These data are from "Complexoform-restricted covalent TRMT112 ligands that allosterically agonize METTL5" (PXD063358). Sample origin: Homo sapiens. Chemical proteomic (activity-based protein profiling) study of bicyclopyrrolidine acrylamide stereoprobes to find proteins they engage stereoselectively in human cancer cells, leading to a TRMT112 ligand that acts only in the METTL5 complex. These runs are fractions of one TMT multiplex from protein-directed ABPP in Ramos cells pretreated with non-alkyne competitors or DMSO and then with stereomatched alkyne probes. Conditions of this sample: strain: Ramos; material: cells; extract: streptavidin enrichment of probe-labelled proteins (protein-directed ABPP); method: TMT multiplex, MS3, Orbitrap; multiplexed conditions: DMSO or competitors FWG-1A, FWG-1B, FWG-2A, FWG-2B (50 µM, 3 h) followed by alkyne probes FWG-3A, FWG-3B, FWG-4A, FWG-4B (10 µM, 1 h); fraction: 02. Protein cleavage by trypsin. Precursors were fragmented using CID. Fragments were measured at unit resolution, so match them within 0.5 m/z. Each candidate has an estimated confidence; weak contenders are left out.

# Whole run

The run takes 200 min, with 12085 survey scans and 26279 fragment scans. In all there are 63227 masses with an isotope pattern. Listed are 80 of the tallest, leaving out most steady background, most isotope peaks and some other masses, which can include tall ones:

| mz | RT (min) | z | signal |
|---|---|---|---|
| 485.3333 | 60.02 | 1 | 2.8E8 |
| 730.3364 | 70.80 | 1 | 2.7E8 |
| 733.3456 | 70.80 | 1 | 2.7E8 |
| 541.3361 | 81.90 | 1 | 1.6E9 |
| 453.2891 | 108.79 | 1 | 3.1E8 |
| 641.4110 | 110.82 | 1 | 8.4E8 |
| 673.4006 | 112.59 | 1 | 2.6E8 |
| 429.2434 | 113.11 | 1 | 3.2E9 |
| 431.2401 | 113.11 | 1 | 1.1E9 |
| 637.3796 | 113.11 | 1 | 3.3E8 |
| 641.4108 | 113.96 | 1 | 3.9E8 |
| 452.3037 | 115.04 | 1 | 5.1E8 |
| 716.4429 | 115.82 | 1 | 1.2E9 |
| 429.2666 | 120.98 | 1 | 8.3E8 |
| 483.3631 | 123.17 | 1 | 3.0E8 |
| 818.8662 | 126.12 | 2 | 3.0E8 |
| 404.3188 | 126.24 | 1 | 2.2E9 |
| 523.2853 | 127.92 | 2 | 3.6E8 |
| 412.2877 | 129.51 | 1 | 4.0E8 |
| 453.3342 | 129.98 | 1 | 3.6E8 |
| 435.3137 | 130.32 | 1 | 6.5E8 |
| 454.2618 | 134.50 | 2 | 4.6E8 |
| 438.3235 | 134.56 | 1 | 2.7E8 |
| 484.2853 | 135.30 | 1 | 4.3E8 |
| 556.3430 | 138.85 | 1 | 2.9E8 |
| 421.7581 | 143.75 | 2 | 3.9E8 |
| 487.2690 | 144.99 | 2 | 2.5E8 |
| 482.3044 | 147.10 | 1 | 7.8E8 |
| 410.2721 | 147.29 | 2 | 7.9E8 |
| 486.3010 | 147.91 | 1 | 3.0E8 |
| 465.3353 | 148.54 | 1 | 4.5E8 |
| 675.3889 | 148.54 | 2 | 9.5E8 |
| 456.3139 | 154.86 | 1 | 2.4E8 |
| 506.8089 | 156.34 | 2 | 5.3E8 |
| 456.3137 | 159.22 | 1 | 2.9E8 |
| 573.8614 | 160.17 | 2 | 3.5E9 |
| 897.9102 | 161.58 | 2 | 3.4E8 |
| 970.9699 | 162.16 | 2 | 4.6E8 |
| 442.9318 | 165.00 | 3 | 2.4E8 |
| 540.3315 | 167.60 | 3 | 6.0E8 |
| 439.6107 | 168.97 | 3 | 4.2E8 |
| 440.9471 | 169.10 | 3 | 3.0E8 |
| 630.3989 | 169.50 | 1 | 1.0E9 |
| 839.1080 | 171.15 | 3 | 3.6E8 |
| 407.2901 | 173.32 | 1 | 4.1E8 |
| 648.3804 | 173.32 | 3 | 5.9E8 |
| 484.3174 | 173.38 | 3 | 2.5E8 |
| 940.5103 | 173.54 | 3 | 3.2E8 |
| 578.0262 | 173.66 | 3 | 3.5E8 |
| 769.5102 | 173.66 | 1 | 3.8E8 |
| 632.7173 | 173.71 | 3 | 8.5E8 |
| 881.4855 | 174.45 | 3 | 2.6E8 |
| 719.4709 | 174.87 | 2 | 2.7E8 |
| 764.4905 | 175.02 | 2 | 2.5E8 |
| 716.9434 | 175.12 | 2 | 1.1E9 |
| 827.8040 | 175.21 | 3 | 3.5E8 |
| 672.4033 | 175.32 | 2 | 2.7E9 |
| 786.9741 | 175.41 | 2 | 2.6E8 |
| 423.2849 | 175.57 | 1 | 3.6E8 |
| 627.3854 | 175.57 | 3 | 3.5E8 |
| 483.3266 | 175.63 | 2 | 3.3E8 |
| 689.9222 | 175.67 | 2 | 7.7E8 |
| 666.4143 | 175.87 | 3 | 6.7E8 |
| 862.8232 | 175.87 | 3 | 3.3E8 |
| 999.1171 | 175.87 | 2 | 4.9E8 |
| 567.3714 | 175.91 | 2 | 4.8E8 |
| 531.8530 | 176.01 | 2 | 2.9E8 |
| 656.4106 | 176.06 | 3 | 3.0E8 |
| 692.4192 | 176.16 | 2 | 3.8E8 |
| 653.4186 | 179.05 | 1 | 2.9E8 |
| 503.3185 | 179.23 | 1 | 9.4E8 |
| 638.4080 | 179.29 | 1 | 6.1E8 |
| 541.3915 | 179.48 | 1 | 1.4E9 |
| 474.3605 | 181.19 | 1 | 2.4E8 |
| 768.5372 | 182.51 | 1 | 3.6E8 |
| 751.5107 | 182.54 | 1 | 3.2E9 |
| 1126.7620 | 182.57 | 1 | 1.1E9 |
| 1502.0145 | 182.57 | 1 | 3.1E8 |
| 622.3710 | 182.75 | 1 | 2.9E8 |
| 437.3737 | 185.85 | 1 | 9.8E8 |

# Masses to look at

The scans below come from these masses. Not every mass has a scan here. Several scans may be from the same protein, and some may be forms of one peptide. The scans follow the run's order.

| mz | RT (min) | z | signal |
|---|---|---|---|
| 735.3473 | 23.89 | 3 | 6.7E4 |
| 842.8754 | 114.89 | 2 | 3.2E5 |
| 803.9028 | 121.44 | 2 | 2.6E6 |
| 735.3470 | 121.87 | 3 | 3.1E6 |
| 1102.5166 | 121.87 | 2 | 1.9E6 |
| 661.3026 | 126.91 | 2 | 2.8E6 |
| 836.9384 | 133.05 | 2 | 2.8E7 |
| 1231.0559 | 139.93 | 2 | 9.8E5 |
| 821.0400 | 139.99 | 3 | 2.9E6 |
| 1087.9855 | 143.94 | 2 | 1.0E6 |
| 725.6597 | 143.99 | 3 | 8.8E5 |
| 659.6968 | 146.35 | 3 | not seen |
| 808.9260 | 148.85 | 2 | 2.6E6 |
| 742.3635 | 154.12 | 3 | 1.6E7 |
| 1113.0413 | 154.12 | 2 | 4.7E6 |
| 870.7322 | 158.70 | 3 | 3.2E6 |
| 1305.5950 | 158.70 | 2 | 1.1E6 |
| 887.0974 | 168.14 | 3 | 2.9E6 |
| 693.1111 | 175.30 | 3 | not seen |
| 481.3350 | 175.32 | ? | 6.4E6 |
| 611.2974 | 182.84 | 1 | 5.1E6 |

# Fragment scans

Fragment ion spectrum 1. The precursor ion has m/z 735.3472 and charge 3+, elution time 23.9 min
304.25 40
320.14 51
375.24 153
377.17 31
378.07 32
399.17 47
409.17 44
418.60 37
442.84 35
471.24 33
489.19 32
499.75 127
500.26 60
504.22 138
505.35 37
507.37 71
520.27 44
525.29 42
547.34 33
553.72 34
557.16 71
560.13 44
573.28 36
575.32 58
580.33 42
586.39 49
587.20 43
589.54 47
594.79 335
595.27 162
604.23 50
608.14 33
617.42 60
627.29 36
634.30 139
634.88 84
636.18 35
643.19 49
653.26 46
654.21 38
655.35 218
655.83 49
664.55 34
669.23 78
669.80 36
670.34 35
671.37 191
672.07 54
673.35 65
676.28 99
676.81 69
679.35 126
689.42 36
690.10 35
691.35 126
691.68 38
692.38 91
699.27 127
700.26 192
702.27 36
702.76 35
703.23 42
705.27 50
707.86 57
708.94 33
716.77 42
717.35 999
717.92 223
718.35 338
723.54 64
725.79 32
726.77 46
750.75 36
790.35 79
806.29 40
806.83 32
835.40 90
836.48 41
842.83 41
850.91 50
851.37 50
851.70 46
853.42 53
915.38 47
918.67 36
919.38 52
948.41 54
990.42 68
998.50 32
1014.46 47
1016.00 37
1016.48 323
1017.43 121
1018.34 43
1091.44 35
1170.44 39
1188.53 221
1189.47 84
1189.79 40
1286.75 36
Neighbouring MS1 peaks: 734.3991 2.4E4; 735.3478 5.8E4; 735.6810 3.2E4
Sequence: (+304.21)-ASSESSYPTAESQAEAER
Confidence: 99%
Runners-up: none close
From: mRNA export factor GLE1 (GLE1, Q53GS7)
Fragment ions: 304.25: y2, 375.24: y3, 504.22: y4, 575.32: y5, 703.23: y6, 790.35: y7, 919.38: y8, 990.42: y9, 1091.44: y10, 1188.53: y11, 594.79: y11^2, 676.28: y12^2, 679.35: b4, 853.42: b6, 1016.48: b7, 835.40: b6-18, 998.50: b7-18, 634.30: b10-18^2, 699.27: b11-18^2 or b11-17^2, 505.35: y4 13C, 836.48: b6-18 13C, 1017.43: b7 13C, 1189.47: y11 13C

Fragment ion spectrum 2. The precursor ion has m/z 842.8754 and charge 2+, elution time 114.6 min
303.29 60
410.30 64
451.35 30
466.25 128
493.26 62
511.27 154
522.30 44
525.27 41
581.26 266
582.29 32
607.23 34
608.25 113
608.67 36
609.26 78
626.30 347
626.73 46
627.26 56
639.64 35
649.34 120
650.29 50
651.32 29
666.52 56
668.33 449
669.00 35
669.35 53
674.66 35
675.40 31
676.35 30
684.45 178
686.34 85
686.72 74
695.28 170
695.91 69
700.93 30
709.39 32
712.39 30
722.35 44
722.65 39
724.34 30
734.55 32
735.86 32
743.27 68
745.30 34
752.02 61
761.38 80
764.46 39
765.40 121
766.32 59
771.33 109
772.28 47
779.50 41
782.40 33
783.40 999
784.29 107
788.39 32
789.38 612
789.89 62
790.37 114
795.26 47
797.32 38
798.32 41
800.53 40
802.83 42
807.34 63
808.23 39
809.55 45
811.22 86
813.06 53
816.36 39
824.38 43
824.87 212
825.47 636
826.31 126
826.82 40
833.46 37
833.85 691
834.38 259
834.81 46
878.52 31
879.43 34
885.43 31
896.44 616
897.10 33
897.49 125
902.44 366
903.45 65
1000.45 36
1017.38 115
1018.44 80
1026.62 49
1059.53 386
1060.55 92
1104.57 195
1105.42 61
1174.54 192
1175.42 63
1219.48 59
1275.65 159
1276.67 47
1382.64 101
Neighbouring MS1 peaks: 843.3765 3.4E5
Sequence: no confident match

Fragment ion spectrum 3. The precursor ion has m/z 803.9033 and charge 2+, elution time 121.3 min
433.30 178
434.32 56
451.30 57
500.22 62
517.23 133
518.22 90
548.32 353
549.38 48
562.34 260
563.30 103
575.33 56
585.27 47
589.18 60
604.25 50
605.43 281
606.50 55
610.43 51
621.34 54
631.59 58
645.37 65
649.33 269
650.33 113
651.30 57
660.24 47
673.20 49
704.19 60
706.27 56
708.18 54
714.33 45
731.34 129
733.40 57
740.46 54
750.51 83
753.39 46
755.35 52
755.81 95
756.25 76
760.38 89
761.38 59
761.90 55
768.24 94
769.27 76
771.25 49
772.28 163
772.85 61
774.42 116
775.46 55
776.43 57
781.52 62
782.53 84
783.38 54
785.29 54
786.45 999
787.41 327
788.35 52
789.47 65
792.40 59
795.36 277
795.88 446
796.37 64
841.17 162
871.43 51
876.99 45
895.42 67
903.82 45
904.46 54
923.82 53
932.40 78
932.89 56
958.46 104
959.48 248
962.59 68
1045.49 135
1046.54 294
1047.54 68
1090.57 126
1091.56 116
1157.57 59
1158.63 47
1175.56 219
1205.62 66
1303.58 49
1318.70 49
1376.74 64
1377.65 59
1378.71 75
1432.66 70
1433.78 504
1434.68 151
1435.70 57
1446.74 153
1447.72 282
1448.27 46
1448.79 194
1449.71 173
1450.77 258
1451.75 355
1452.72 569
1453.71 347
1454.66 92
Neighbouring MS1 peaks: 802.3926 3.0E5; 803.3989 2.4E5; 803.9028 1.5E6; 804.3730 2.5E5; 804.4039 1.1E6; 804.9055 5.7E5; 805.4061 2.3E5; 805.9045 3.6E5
Sequence: (+304.21)-QESPSQENIDR
Confidence: 90%
Runners-up: none close
From: NEDD8 ultimate buster 1 (NUB1, Q9Y5A7)
Fragment ions: 517.23: y4, 774.42: y6, 958.46: y8, 1045.49: y9, 433.30: b1, 562.34: b2, 649.33: b3, 1090.57: b7, 1432.66: b10, 500.22: y4-17, 1157.57: y10-17, 621.34: a3, 795.88: parent-17^2, 434.32: b1 13C, 563.30: b2 13C, 650.33: b3 13C, 775.46: y6 13C, 1158.63: y10-17 13C

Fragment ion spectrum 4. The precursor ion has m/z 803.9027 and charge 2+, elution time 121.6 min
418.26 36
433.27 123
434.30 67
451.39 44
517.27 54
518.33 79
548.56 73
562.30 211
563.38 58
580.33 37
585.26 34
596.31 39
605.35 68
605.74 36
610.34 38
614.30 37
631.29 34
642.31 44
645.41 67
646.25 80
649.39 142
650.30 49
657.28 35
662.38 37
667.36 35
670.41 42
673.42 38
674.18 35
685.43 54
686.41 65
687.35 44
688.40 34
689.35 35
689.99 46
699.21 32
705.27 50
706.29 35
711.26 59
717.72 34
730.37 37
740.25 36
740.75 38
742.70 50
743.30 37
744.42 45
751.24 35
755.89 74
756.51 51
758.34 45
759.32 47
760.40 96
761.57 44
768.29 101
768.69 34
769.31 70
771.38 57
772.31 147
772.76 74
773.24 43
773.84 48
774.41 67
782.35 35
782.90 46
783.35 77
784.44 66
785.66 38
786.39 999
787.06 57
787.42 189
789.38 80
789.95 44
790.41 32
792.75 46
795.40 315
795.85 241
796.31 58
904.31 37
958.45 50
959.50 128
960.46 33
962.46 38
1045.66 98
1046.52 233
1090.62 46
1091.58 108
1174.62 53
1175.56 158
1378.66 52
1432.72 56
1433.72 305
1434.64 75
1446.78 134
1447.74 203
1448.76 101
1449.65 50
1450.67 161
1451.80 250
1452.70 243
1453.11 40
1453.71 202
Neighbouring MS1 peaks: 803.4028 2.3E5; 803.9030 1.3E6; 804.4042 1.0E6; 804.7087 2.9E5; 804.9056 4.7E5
The same precursor as scan 3 and at about the same time. Shared peaks include scan 3's b2, b3, b7, b10, y4, y6, y8 and y9.
Sequence: (+304.21)-QESPSQENIDR
Confidence: 90%
Runners-up: none close
From: NEDD8 ultimate buster 1 (NUB1, Q9Y5A7)
Fragment ions: 517.27: y4, 646.25: y5, 774.41: y6, 958.45: y8, 1045.66: y9, 1174.62: y10, 433.27: b1, 562.30: b2, 649.39: b3, 1090.62: b7, 1432.72: b10, 631.29: b3-18, 795.40: parent-18^2, 795.85: parent-17^2, 563.38: b2 13C, 650.30: b3 13C

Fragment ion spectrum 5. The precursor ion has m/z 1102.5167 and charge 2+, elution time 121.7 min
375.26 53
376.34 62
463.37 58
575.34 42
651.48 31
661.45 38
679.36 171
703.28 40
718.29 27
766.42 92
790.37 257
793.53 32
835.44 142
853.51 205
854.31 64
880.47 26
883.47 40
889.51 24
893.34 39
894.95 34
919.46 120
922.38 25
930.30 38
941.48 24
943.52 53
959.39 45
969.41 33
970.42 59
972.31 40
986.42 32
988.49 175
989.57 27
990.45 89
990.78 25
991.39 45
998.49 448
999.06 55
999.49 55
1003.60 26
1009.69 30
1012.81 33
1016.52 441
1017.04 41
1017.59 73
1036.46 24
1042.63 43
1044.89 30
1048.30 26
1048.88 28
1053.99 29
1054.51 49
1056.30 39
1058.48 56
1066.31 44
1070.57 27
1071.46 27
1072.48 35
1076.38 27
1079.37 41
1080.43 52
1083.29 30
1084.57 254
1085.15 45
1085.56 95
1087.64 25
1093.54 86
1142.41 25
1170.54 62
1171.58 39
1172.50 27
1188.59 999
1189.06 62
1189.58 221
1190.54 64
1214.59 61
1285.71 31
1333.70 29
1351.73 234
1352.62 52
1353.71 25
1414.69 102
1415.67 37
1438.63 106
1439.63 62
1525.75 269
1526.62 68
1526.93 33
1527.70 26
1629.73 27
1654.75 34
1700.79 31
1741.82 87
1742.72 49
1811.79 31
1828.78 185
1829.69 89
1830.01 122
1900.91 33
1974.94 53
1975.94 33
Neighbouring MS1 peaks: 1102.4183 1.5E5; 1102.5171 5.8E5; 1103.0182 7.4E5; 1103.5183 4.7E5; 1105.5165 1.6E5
The same neutral mass as scan 1, in a different charge state, but 98 min later. Shared peaks include scan 1's b7, y3, y5, y6, y7, y8, y9 and y11.
Sequence: (+304.21)-ASSESSYPTAESQAEAER
Confidence: 99%
Runners-up: none close
From: mRNA export factor GLE1 (GLE1, Q53GS7)
Fragment ions: 375.26: y3, 575.34: y5, 703.28: y6, 790.37: y7, 919.46: y8, 990.45: y9, 1188.59: y11, 1351.73: y12, 1438.63: y13, 1525.75: y14, 1654.75: y15, 1741.82: y16, 1828.78: y17, 376.34: b1, 463.37: b2, 679.36: b4, 766.42: b5, 853.51: b6, 1016.52: b7, 1214.59: b9, 1285.71: b10, 1414.69: b11, 1629.73: b13, 1700.79: b14, 1900.91: b16, 1170.54: y11-18, 1333.70: y12-18, 661.45: b4-18, 835.44: b6-18, 998.49: b7-18, 651.48: a4, 988.49: a7, 1093.54: parent-18^2, 1352.62: y12 13C, 1415.67: b11 13C, 1439.63: y13 13C, 1526.62: y14 13C, 1742.72: y16 13C, 1829.69: y17 13C

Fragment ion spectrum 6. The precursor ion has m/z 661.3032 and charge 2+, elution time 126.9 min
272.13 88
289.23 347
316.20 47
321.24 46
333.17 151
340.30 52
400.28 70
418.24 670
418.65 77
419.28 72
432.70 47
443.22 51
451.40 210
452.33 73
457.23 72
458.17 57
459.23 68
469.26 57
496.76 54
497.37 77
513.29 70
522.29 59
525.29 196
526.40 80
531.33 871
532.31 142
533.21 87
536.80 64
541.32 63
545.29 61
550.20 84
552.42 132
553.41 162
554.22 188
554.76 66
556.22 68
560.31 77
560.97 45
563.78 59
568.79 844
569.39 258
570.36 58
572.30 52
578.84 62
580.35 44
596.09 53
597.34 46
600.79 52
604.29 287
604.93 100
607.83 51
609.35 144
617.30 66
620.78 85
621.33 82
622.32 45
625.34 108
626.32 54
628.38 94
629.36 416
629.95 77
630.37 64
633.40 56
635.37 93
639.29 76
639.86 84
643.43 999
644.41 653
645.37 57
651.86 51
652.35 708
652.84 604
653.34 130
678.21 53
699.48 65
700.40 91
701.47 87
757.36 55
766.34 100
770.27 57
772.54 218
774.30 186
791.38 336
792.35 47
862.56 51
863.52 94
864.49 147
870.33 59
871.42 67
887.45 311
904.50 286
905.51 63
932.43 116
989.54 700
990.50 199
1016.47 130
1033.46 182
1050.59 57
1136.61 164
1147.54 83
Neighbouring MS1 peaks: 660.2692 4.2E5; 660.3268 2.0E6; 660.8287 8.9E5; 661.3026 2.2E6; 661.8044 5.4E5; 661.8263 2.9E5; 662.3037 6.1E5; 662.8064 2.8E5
Sequence: NAM(+15.99)GC(+57.02)QILENR
Confidence: 99%
Runners-up: none close
From: Tyrosine-protein kinase BTK (BTK, Q06187)
Fragment ions: 289.23: y2, 418.24: y3, 531.33: y4, 644.41: y5, 772.54: y6, 932.43: y7, 989.54: y8, 1136.61: y9, 568.79: y9^2, 604.29: y10^2, 333.17: b3, 550.20: b5, 678.21: b6, 791.38: b7, 904.50: b8, 1033.46: b9, 1147.54: b10, 400.28: y3-18, 513.29: y4-18, 316.20: b3-17, 774.30: b7-17, 887.45: b8-17, 1016.47: b9-17, 652.35: parent-18^2, 532.31: y4 13C, 645.37: y5 13C, 792.35: b7 13C, 905.51: b8 13C, 990.50: y8 13C

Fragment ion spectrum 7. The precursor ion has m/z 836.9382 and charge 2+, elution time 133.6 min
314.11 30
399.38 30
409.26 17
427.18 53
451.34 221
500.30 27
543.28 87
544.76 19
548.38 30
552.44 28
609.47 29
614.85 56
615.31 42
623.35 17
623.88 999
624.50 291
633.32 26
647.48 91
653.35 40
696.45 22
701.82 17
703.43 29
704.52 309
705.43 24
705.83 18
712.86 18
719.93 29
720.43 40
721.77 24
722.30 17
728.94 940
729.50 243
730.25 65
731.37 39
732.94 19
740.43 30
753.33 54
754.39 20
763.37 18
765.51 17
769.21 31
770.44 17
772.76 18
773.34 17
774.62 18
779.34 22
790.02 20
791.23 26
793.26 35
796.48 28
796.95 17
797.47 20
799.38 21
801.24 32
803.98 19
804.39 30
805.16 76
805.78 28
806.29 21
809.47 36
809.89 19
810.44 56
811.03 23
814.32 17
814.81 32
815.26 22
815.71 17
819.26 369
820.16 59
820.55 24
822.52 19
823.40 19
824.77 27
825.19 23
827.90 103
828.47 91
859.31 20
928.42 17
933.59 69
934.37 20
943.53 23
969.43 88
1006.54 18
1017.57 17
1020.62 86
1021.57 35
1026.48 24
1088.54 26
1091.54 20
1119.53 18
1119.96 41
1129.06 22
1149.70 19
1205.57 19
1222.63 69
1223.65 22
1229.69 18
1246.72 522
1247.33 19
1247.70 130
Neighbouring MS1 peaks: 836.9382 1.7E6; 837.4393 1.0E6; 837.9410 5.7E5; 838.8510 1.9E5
Sequence: SEPIPESNDGPVK(+304.21)
Confidence: 99%
Runners-up: none close
From: Protein disulfide-isomerase A3 (PDIA3, P30101)
Fragment ions: 451.34: y1, 647.48: y3, 704.52: y4, 933.59: y6, 1020.62: y7, 1246.72: y9, 623.88: y9^2, 728.94: y11^2, 314.11: b3, 427.18: b4, 653.35: b6, 740.43: b7, 969.43: b9, 1026.48: b10, 1222.63: b12, 827.90: parent-18^2, 705.43: y4 13C, 1021.57: y7 13C, 1223.65: b12 13C

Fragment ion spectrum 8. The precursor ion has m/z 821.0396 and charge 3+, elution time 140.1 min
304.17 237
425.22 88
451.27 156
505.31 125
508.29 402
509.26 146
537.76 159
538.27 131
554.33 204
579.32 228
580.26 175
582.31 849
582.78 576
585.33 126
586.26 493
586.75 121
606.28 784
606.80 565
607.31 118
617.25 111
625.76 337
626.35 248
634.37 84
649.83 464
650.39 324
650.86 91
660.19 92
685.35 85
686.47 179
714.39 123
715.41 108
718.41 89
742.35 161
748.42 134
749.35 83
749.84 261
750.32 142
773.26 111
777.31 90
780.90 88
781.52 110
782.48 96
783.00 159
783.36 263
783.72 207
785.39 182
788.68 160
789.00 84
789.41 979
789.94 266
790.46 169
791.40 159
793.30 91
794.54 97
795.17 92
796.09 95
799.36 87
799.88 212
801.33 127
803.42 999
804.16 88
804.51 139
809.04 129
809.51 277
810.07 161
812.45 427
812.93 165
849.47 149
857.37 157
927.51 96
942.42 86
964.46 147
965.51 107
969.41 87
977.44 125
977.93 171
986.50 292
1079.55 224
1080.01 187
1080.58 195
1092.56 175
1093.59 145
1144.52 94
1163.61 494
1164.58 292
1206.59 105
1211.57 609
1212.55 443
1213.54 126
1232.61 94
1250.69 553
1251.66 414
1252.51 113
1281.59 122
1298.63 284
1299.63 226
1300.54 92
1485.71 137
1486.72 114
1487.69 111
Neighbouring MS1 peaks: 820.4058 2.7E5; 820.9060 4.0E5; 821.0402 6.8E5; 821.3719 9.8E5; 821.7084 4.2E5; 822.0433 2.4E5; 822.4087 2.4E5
Sequence: (+304.21)-AEENTDQASPQEDYAGFER
Confidence: 99%
Runners-up: none close
From: Midasin (MDN1, Q9NU22)
Fragment ions: 304.17: y2, 451.27: y3, 508.29: y4, 579.32: y5, 742.35: y6, 986.50: y8, 1211.57: y10, 606.28: y10^2, 1298.63: y11, 649.83: y11^2, 685.35: y12^2, 505.31: b2, 634.37: b3, 748.42: b4, 849.47: b5, 964.46: b6, 1092.56: b7, 1163.61: b8, 582.31: b8^2, 1250.69: b9, 625.76: b9^2, 977.44: b15^2, 1079.55: b17^2, 969.41: y8-17, 1232.61: b9-18, 857.37: y7 or y15^2, 509.26: y4 13C, 965.51: b6 13C, 1093.59: b7 13C, 1164.58: b8 13C, 1212.55: y10 13C, 1251.66: b9 13C, 1299.63: y11 13C

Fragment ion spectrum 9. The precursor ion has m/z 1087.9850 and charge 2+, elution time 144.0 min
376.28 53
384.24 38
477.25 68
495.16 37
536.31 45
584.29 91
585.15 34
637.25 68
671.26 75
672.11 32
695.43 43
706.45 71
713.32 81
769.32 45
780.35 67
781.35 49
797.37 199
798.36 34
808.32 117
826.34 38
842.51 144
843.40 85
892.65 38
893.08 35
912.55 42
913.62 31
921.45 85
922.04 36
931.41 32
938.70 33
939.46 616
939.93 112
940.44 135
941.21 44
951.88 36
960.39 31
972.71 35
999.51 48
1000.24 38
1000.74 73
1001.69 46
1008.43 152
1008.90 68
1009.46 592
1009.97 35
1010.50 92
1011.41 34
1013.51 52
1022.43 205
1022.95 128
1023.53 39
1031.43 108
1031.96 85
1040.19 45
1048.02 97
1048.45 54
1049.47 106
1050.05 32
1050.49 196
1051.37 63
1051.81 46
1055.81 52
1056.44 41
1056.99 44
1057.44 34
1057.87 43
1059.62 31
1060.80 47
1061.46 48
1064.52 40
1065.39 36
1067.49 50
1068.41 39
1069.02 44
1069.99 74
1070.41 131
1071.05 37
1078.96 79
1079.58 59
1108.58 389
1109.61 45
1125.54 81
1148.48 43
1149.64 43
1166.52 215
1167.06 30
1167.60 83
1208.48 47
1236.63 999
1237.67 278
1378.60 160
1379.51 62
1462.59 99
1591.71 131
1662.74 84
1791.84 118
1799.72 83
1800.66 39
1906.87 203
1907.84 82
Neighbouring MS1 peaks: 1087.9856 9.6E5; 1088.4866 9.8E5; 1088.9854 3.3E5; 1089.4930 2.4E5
Sequence: (+304.21)-ATC(+57.02)C(+57.02)PDVQPEEAEDHL
Confidence: 99%
Runners-up: none close
From: GEM-interacting protein (GMIP, Q9P107)
Fragment ions: 384.24: y3, 584.29: y5, 713.32: y6, 842.51: y7, 939.46: y8, 1067.49: y9, 1166.52: y10, 1378.60: y12, 1799.72: y15, 376.28: b1, 477.25: b2, 637.25: b3, 797.37: b4, 1009.46: b6, 1108.58: b7, 1236.63: b8, 1462.59: b10, 1591.71: b11, 1662.74: b12, 1791.84: b13, 1906.87: b14, 1022.43: b15^2, 495.16: y4-18, 695.43: y6-18, 921.45: y8-18, 1049.47: y9-18, 1050.49: y9-17, 1148.48: y10-18, 769.32: a4, 585.15: y5 13C, 798.36: b4 13C, 843.40: y7 13C, 1051.37: y9-17 13C, 1068.41: y9 13C, 1109.61: b7 13C, 1237.67: b8 13C, 1379.51: y12 13C, 1800.66: y15 13C, 1907.84: b14 13C

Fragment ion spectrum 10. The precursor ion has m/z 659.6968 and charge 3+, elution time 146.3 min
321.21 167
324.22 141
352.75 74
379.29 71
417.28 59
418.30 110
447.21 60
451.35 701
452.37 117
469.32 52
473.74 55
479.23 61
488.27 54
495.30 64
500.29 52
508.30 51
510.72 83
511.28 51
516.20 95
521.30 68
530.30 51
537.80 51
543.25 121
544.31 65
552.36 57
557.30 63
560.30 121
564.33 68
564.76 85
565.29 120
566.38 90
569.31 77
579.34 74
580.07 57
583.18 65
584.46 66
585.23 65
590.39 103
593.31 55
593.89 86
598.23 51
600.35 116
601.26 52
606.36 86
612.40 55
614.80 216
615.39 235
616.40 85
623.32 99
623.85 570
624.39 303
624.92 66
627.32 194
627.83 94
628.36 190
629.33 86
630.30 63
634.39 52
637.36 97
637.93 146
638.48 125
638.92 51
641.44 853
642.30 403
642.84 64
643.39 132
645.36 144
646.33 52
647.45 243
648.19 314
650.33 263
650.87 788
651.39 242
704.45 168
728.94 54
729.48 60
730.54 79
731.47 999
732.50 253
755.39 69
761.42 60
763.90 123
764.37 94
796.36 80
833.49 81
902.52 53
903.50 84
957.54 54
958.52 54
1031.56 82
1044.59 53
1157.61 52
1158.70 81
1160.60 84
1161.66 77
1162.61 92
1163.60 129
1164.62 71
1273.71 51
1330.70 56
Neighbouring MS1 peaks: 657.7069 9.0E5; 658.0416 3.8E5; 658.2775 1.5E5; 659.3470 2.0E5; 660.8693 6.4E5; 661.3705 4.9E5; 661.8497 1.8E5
Relative to scan 7, the neutral mass is about 304.21 Da heavier. The peaks in common include scan 7's y1, y3, y4, y9^2 and y11^2. Moved by the same mass: that scan's b4 to 731.47, b6 to 957.54, b7 to 1044.59, b9 to 1273.71, b10 to 1330.70.
Sequence: (+304.21)-SEPIPESNDGPVK(+304.21)
Confidence: 99%
Runners-up: none close
From: Protein disulfide-isomerase A3 (PDIA3, P30101)
Fragment ions: 451.35: y1, 647.45: y3, 324.22: y3^2, 704.45: y4, 510.72: y7^2, 623.85: y9^2, 728.94: y11^2, 521.30: b2, 731.47: b4, 957.54: b6, 479.23: b6^2, 1044.59: b7, 1158.70: b8, 1273.71: b9, 637.36: b9^2, 1330.70: b10, 763.90: b12^2, 600.35: b3-18, 590.39: a3, 452.37: y1 13C, 601.26: b3-18 13C, 732.50: b4 13C

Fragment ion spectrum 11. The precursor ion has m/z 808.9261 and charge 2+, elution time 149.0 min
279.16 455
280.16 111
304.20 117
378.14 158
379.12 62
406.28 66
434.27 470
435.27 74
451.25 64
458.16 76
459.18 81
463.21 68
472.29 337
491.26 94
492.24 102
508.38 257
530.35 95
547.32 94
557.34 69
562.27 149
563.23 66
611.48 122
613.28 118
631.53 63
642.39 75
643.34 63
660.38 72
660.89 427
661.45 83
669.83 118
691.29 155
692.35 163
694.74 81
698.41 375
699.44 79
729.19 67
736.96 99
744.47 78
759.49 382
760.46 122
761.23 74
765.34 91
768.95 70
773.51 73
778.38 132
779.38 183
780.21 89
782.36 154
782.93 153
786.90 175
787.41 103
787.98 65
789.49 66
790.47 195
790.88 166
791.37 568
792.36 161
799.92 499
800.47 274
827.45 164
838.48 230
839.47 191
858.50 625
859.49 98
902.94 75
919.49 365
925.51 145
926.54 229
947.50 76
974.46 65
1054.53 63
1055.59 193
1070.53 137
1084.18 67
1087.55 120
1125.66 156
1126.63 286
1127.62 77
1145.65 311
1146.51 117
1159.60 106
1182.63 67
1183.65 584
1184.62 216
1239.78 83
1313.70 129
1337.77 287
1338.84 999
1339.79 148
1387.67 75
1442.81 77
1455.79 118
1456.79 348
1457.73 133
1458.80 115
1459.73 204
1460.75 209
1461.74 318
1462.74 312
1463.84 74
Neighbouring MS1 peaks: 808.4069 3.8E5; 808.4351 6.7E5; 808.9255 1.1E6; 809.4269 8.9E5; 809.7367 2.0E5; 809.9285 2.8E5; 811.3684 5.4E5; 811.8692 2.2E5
Sequence: (+304.21)-ELGGEEPEPSLR
Confidence: 99%
Runners-up: none close
From: Arf-GAP with coiled-coil, ANK repeat and PH domain-containing protein 1 (ACAP1, Q15027)
Fragment ions: 472.29: y4, 698.41: y6, 827.45: y7, 1070.53: y10, 1183.65: y11, 434.27: b1, 547.32: b2, 661.45: b4, 790.47: b5, 919.49: b6, 1145.65: b8, 1442.81: b11, 406.28: a1, 799.92: parent-18^2, 435.27: b1 13C, 699.44: y6 13C, 1146.51: b8 13C, 1184.62: y11 13C

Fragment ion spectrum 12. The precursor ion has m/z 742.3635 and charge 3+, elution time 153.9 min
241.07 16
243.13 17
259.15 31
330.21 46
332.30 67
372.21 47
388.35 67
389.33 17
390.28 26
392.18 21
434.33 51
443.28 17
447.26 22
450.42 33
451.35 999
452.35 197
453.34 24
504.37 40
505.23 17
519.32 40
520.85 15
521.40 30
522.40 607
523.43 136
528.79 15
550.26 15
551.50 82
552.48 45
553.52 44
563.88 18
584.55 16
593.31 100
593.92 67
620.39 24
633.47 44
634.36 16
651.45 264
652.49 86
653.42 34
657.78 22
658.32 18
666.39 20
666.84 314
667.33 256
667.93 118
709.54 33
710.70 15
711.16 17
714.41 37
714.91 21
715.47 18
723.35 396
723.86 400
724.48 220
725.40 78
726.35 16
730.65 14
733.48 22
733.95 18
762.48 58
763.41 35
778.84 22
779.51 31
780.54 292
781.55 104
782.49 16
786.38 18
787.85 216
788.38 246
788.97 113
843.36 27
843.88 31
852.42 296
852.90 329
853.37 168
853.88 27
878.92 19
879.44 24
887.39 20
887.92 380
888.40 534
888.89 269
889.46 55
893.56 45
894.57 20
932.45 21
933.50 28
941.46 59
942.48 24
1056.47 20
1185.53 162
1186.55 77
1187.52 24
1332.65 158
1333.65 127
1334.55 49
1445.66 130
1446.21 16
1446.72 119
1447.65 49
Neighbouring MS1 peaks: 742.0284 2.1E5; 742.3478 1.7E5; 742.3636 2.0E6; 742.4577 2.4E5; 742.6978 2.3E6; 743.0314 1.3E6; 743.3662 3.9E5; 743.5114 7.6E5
Sequence: (+304.21)-EGSM(+15.99)SEDEFIEEAK(+304.21)
Confidence: 99%
Runners-up: none close
From: Tyrosine-protein kinase BTK (BTK, Q06187)
Fragment ions: 451.35: y1, 522.40: y2, 651.45: y3, 780.54: y4, 893.56: y5, 447.26: y5^2, 941.46: b6, 1056.47: b7, 1185.53: b8, 593.31: b8^2, 1332.65: b9, 666.84: b9^2, 1445.66: b10, 723.35: b10^2, 787.85: b11^2, 852.42: b12^2, 887.92: b13^2, 504.37: y2-18, 633.47: y3-18, 762.48: y4-18, 657.78: b9-18^2, 714.41: b10-18^2, 778.84: b11-18^2, 843.36: b12-18^2, 452.35: y1 13C, 505.23: y2-18 13C, 523.43: y2 13C, 634.36: y3-18 13C, 652.49: y3 13C, 781.55: y4 13C, 894.57: y5 13C, 942.48: b6 13C, 1186.55: b8 13C, 1333.65: b9 13C

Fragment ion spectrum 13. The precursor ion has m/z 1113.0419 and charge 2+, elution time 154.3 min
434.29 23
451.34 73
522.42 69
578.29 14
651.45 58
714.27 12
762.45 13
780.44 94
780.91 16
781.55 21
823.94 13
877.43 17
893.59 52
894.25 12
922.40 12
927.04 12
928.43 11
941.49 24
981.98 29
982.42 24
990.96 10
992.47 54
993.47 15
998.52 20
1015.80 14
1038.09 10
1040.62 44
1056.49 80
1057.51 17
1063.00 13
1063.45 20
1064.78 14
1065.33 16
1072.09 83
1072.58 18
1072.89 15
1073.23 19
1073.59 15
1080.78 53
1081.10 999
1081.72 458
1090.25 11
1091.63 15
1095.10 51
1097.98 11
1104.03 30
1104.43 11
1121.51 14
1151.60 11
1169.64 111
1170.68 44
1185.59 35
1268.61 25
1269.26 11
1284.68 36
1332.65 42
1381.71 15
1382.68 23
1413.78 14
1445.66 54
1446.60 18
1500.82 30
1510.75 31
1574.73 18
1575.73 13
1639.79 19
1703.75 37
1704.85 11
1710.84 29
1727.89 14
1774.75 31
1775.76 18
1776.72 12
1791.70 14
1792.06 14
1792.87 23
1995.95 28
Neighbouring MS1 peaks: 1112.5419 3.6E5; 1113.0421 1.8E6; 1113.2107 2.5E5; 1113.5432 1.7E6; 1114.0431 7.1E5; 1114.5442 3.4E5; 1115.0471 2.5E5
The same neutral mass as scan 12, at another charge and at about the same time. Shared peaks include scan 12's b8, b9, b10, y1, y2, y3, y4 and y5.
Sequence: (+304.21)-EGSM(+15.99)SEDEFIEEAK(+304.21)
Confidence: 99%
Runners-up: none close
From: Tyrosine-protein kinase BTK (BTK, Q06187)
Fragment ions: 451.34: y1, 522.42: y2, 651.45: y3, 780.44: y4, 893.59: y5, 1040.62: y6, 1169.64: y7, 1284.68: y8, 1500.82: y10, 941.49: b6, 1056.49: b7, 1185.59: b8, 1332.65: b9, 1445.66: b10, 1574.73: b11, 1703.75: b12, 1774.75: b13, 1104.03: parent-18^2, 1057.51: b7 13C, 1170.68: y7 13C, 1446.60: b10 13C, 1575.73: b11 13C, 1704.85: b12 13C, 1775.76: b13 13C

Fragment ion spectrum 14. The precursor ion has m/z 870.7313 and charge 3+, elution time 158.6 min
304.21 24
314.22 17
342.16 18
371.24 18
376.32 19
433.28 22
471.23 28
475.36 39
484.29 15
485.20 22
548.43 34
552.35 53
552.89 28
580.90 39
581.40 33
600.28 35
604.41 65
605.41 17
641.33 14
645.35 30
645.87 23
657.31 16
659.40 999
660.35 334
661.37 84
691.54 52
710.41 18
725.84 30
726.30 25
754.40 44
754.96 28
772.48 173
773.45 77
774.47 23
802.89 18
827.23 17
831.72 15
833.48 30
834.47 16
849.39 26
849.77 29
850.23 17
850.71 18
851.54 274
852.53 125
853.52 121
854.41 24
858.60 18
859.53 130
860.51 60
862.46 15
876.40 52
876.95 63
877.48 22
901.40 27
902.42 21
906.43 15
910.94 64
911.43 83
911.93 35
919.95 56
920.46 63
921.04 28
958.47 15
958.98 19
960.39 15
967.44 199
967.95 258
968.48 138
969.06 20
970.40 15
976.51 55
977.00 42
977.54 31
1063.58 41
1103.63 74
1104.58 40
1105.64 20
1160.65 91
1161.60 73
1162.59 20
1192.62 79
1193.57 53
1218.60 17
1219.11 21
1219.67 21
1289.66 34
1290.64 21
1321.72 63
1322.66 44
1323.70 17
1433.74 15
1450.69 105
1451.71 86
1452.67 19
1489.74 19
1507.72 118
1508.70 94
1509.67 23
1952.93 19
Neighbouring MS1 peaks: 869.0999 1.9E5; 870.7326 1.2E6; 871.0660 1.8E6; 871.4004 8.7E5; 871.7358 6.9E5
Sequence: (+304.21)-AVESC(+57.02)PDEEEGPFSLPEEER
Confidence: 99%
Runners-up: none close
From: Rho guanine nucleotide exchange factor 18 (ARHGEF18, Q6ZSZ5)
Fragment ions: 304.21: y2, 433.28: y3, 659.40: y5, 772.48: y6, 859.53: y7, 1103.63: y9, 552.35: y9^2, 1160.65: y10, 580.90: y10^2, 1289.66: y11, 645.35: y11^2, 376.32: b1, 475.36: b2, 604.41: b3, 691.54: b4, 851.54: b5, 1063.58: b7, 1192.62: b8, 1321.72: b9, 1450.69: b10, 725.84: b10^2, 1507.72: b11, 876.40: b13^2, 919.95: b14^2, 976.51: b15^2, 833.48: b5-18, 910.94: b14-18^2, 967.44: b15-18^2, 605.41: b3 13C, 660.35: y5 13C, 773.45: y6 13C, 834.47: b5-18 13C, 852.53: b5 13C, 860.51: y7 13C, 1104.58: y9 13C, 1161.60: y10 13C, 1193.57: b8 13C, 1290.64: y11 13C, 1322.66: b9 13C, 1451.71: b10 13C, 1508.70: b11 13C

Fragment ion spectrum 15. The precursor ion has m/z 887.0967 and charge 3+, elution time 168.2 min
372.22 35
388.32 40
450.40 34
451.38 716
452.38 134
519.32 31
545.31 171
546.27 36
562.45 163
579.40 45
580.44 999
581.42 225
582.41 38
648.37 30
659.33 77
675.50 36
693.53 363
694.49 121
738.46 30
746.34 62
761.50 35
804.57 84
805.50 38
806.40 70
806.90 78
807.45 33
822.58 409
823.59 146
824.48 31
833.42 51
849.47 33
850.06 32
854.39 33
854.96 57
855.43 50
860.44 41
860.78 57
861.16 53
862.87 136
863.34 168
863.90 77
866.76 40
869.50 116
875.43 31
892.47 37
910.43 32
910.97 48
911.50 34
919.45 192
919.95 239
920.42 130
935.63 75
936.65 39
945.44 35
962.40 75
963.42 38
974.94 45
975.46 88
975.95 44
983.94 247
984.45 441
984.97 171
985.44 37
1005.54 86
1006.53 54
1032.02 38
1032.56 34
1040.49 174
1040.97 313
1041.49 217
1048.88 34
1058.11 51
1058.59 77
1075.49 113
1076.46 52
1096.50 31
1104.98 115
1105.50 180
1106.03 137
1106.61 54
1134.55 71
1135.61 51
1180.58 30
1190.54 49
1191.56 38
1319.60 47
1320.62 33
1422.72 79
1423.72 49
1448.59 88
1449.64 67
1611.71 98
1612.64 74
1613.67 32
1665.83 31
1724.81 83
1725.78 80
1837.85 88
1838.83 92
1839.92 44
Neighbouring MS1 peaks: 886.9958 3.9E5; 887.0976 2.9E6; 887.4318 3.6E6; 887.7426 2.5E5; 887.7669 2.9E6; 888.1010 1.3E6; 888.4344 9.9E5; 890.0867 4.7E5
Sequence: SNEDVNSSELDEEYLIELEK(+304.21)
Confidence: 99%
Runners-up: none close
From: Tetratricopeptide repeat protein 1 (TTC1, Q99614)
Fragment ions: 451.38: y1, 580.44: y2, 693.53: y3, 822.58: y4, 935.63: y5, 1048.88: y6, 849.47: y11^2, 1058.11: y15^2, 545.31: b5, 659.33: b6, 746.34: b7, 833.42: b8, 962.40: b9, 1075.49: b10, 1190.54: b11, 1319.60: b12, 1448.59: b13, 1611.71: b14, 806.40: b14^2, 1724.81: b15, 863.34: b15^2, 1837.85: b16, 919.45: b16^2, 983.94: b17^2, 1040.49: b18^2, 1104.98: b19^2, 562.45: y2-18, 675.50: y3-18, 804.57: y4-18, 945.44: b9-17, 910.43: b16-18^2, 974.94: b17-18^2, 452.38: y1 13C, 546.27: b5 13C, 581.42: y2 13C, 694.49: y3 13C, 823.59: y4 13C, 936.65: y5 13C, 963.42: b9 13C, 1076.46: b10 13C, 1191.56: b11 13C, 1320.62: b12 13C, 1449.64: b13 13C, 1612.64: b14 13C, 1725.78: b15 13C, 1838.83: b16 13C

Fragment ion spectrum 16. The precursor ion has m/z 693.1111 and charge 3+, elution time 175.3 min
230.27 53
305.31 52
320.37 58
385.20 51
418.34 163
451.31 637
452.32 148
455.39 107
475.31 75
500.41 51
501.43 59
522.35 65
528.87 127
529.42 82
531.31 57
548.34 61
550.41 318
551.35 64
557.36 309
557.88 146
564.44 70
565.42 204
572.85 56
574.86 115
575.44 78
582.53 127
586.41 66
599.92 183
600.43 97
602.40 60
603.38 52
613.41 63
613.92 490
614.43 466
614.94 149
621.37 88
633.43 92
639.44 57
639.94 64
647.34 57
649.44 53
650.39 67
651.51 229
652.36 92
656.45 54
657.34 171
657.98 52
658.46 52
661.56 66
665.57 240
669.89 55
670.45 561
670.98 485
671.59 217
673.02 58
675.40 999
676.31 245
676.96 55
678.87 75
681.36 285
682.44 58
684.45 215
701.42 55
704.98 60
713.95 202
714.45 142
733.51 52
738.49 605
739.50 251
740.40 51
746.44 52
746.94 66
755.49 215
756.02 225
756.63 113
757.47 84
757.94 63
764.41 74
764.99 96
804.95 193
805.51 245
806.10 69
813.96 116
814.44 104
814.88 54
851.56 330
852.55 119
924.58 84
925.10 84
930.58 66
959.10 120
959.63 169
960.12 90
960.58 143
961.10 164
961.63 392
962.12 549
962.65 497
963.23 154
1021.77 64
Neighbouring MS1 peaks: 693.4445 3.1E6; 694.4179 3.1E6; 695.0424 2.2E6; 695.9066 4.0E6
Sequence: (+304.21)-K(+304.21)TAFGIISTVK(+304.21)
Confidence: 99%
Runners-up: none close
From: Ribonuclease P protein subunit p30 (RPP30, P78346)
Fragment ions: 451.31: y1, 550.41: y2, 651.51: y3, 738.49: y4, 851.56: y5, 1021.77: y7, 455.39: b3^2, 528.87: b4^2, 557.36: b5^2, 613.92: b6^2, 670.45: b7^2, 713.95: b8^2, 813.96: b10^2, 633.43: y3-18, 755.49: b9-18^2, 452.32: y1 13C, 551.35: y2 13C, 652.36: y3 13C, 739.50: y4 13C, 852.55: y5 13C

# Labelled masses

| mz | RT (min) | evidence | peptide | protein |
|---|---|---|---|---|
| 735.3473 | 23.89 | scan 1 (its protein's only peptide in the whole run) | (+304.21)-ASSESSYPTAESQAEAER | GLE1 (rests on one peptide) |
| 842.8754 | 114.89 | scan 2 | no label | - |
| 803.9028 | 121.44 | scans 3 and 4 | (+304.21)-QESPSQENIDR | NUB1 |
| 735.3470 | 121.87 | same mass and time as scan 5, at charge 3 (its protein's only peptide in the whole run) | (+304.21)-ASSESSYPTAESQAEAER | GLE1 (rests on one peptide) |
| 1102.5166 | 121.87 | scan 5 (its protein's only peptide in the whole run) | (+304.21)-ASSESSYPTAESQAEAER | GLE1 (rests on one peptide) |
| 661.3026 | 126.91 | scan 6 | NAM(+15.99)GC(+57.02)QILENR | BTK |
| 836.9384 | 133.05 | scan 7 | SEPIPESNDGPVK(+304.21) | PDIA3 |
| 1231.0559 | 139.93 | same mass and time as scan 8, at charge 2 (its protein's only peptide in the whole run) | (+304.21)-AEENTDQASPQEDYAGFER | MDN1 (rests on one peptide) |
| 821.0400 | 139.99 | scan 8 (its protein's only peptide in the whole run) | (+304.21)-AEENTDQASPQEDYAGFER | MDN1 (rests on one peptide) |
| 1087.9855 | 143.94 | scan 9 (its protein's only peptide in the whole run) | (+304.21)-ATC(+57.02)C(+57.02)PDVQPEEAEDHL | GMIP (rests on one peptide) |
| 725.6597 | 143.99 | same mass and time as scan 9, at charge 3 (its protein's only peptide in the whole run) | (+304.21)-ATC(+57.02)C(+57.02)PDVQPEEAEDHL | GMIP (rests on one peptide) |
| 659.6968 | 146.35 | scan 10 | (+304.21)-SEPIPESNDGPVK(+304.21) | PDIA3 |
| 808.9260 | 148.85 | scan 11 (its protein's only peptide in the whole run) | (+304.21)-ELGGEEPEPSLR | ACAP1 (rests on one peptide) |
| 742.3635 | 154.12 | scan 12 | (+304.21)-EGSM(+15.99)SEDEFIEEAK(+304.21) | BTK |
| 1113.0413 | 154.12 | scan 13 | (+304.21)-EGSM(+15.99)SEDEFIEEAK(+304.21) | BTK |
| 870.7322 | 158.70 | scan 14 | (+304.21)-AVESC(+57.02)PDEEEGPFSLPEEER | ARHGEF18 |
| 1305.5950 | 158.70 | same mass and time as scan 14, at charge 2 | (+304.21)-AVESC(+57.02)PDEEEGPFSLPEEER | ARHGEF18 |
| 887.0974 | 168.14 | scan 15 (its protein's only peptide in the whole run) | SNEDVNSSELDEEYLIELEK(+304.21) | TTC1 (rests on one peptide) |
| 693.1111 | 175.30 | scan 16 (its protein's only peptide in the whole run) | (+304.21)-K(+304.21)TAFGIISTVK(+304.21) | RPP30 (rests on one peptide) |
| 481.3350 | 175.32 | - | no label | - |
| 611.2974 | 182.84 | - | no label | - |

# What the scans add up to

- Scans 6, 12 and 13: 2 peptides of Tyrosine-protein kinase BTK (BTK, Q06187). These scans cover residues 161-171 and 434-447 of its 659 residues.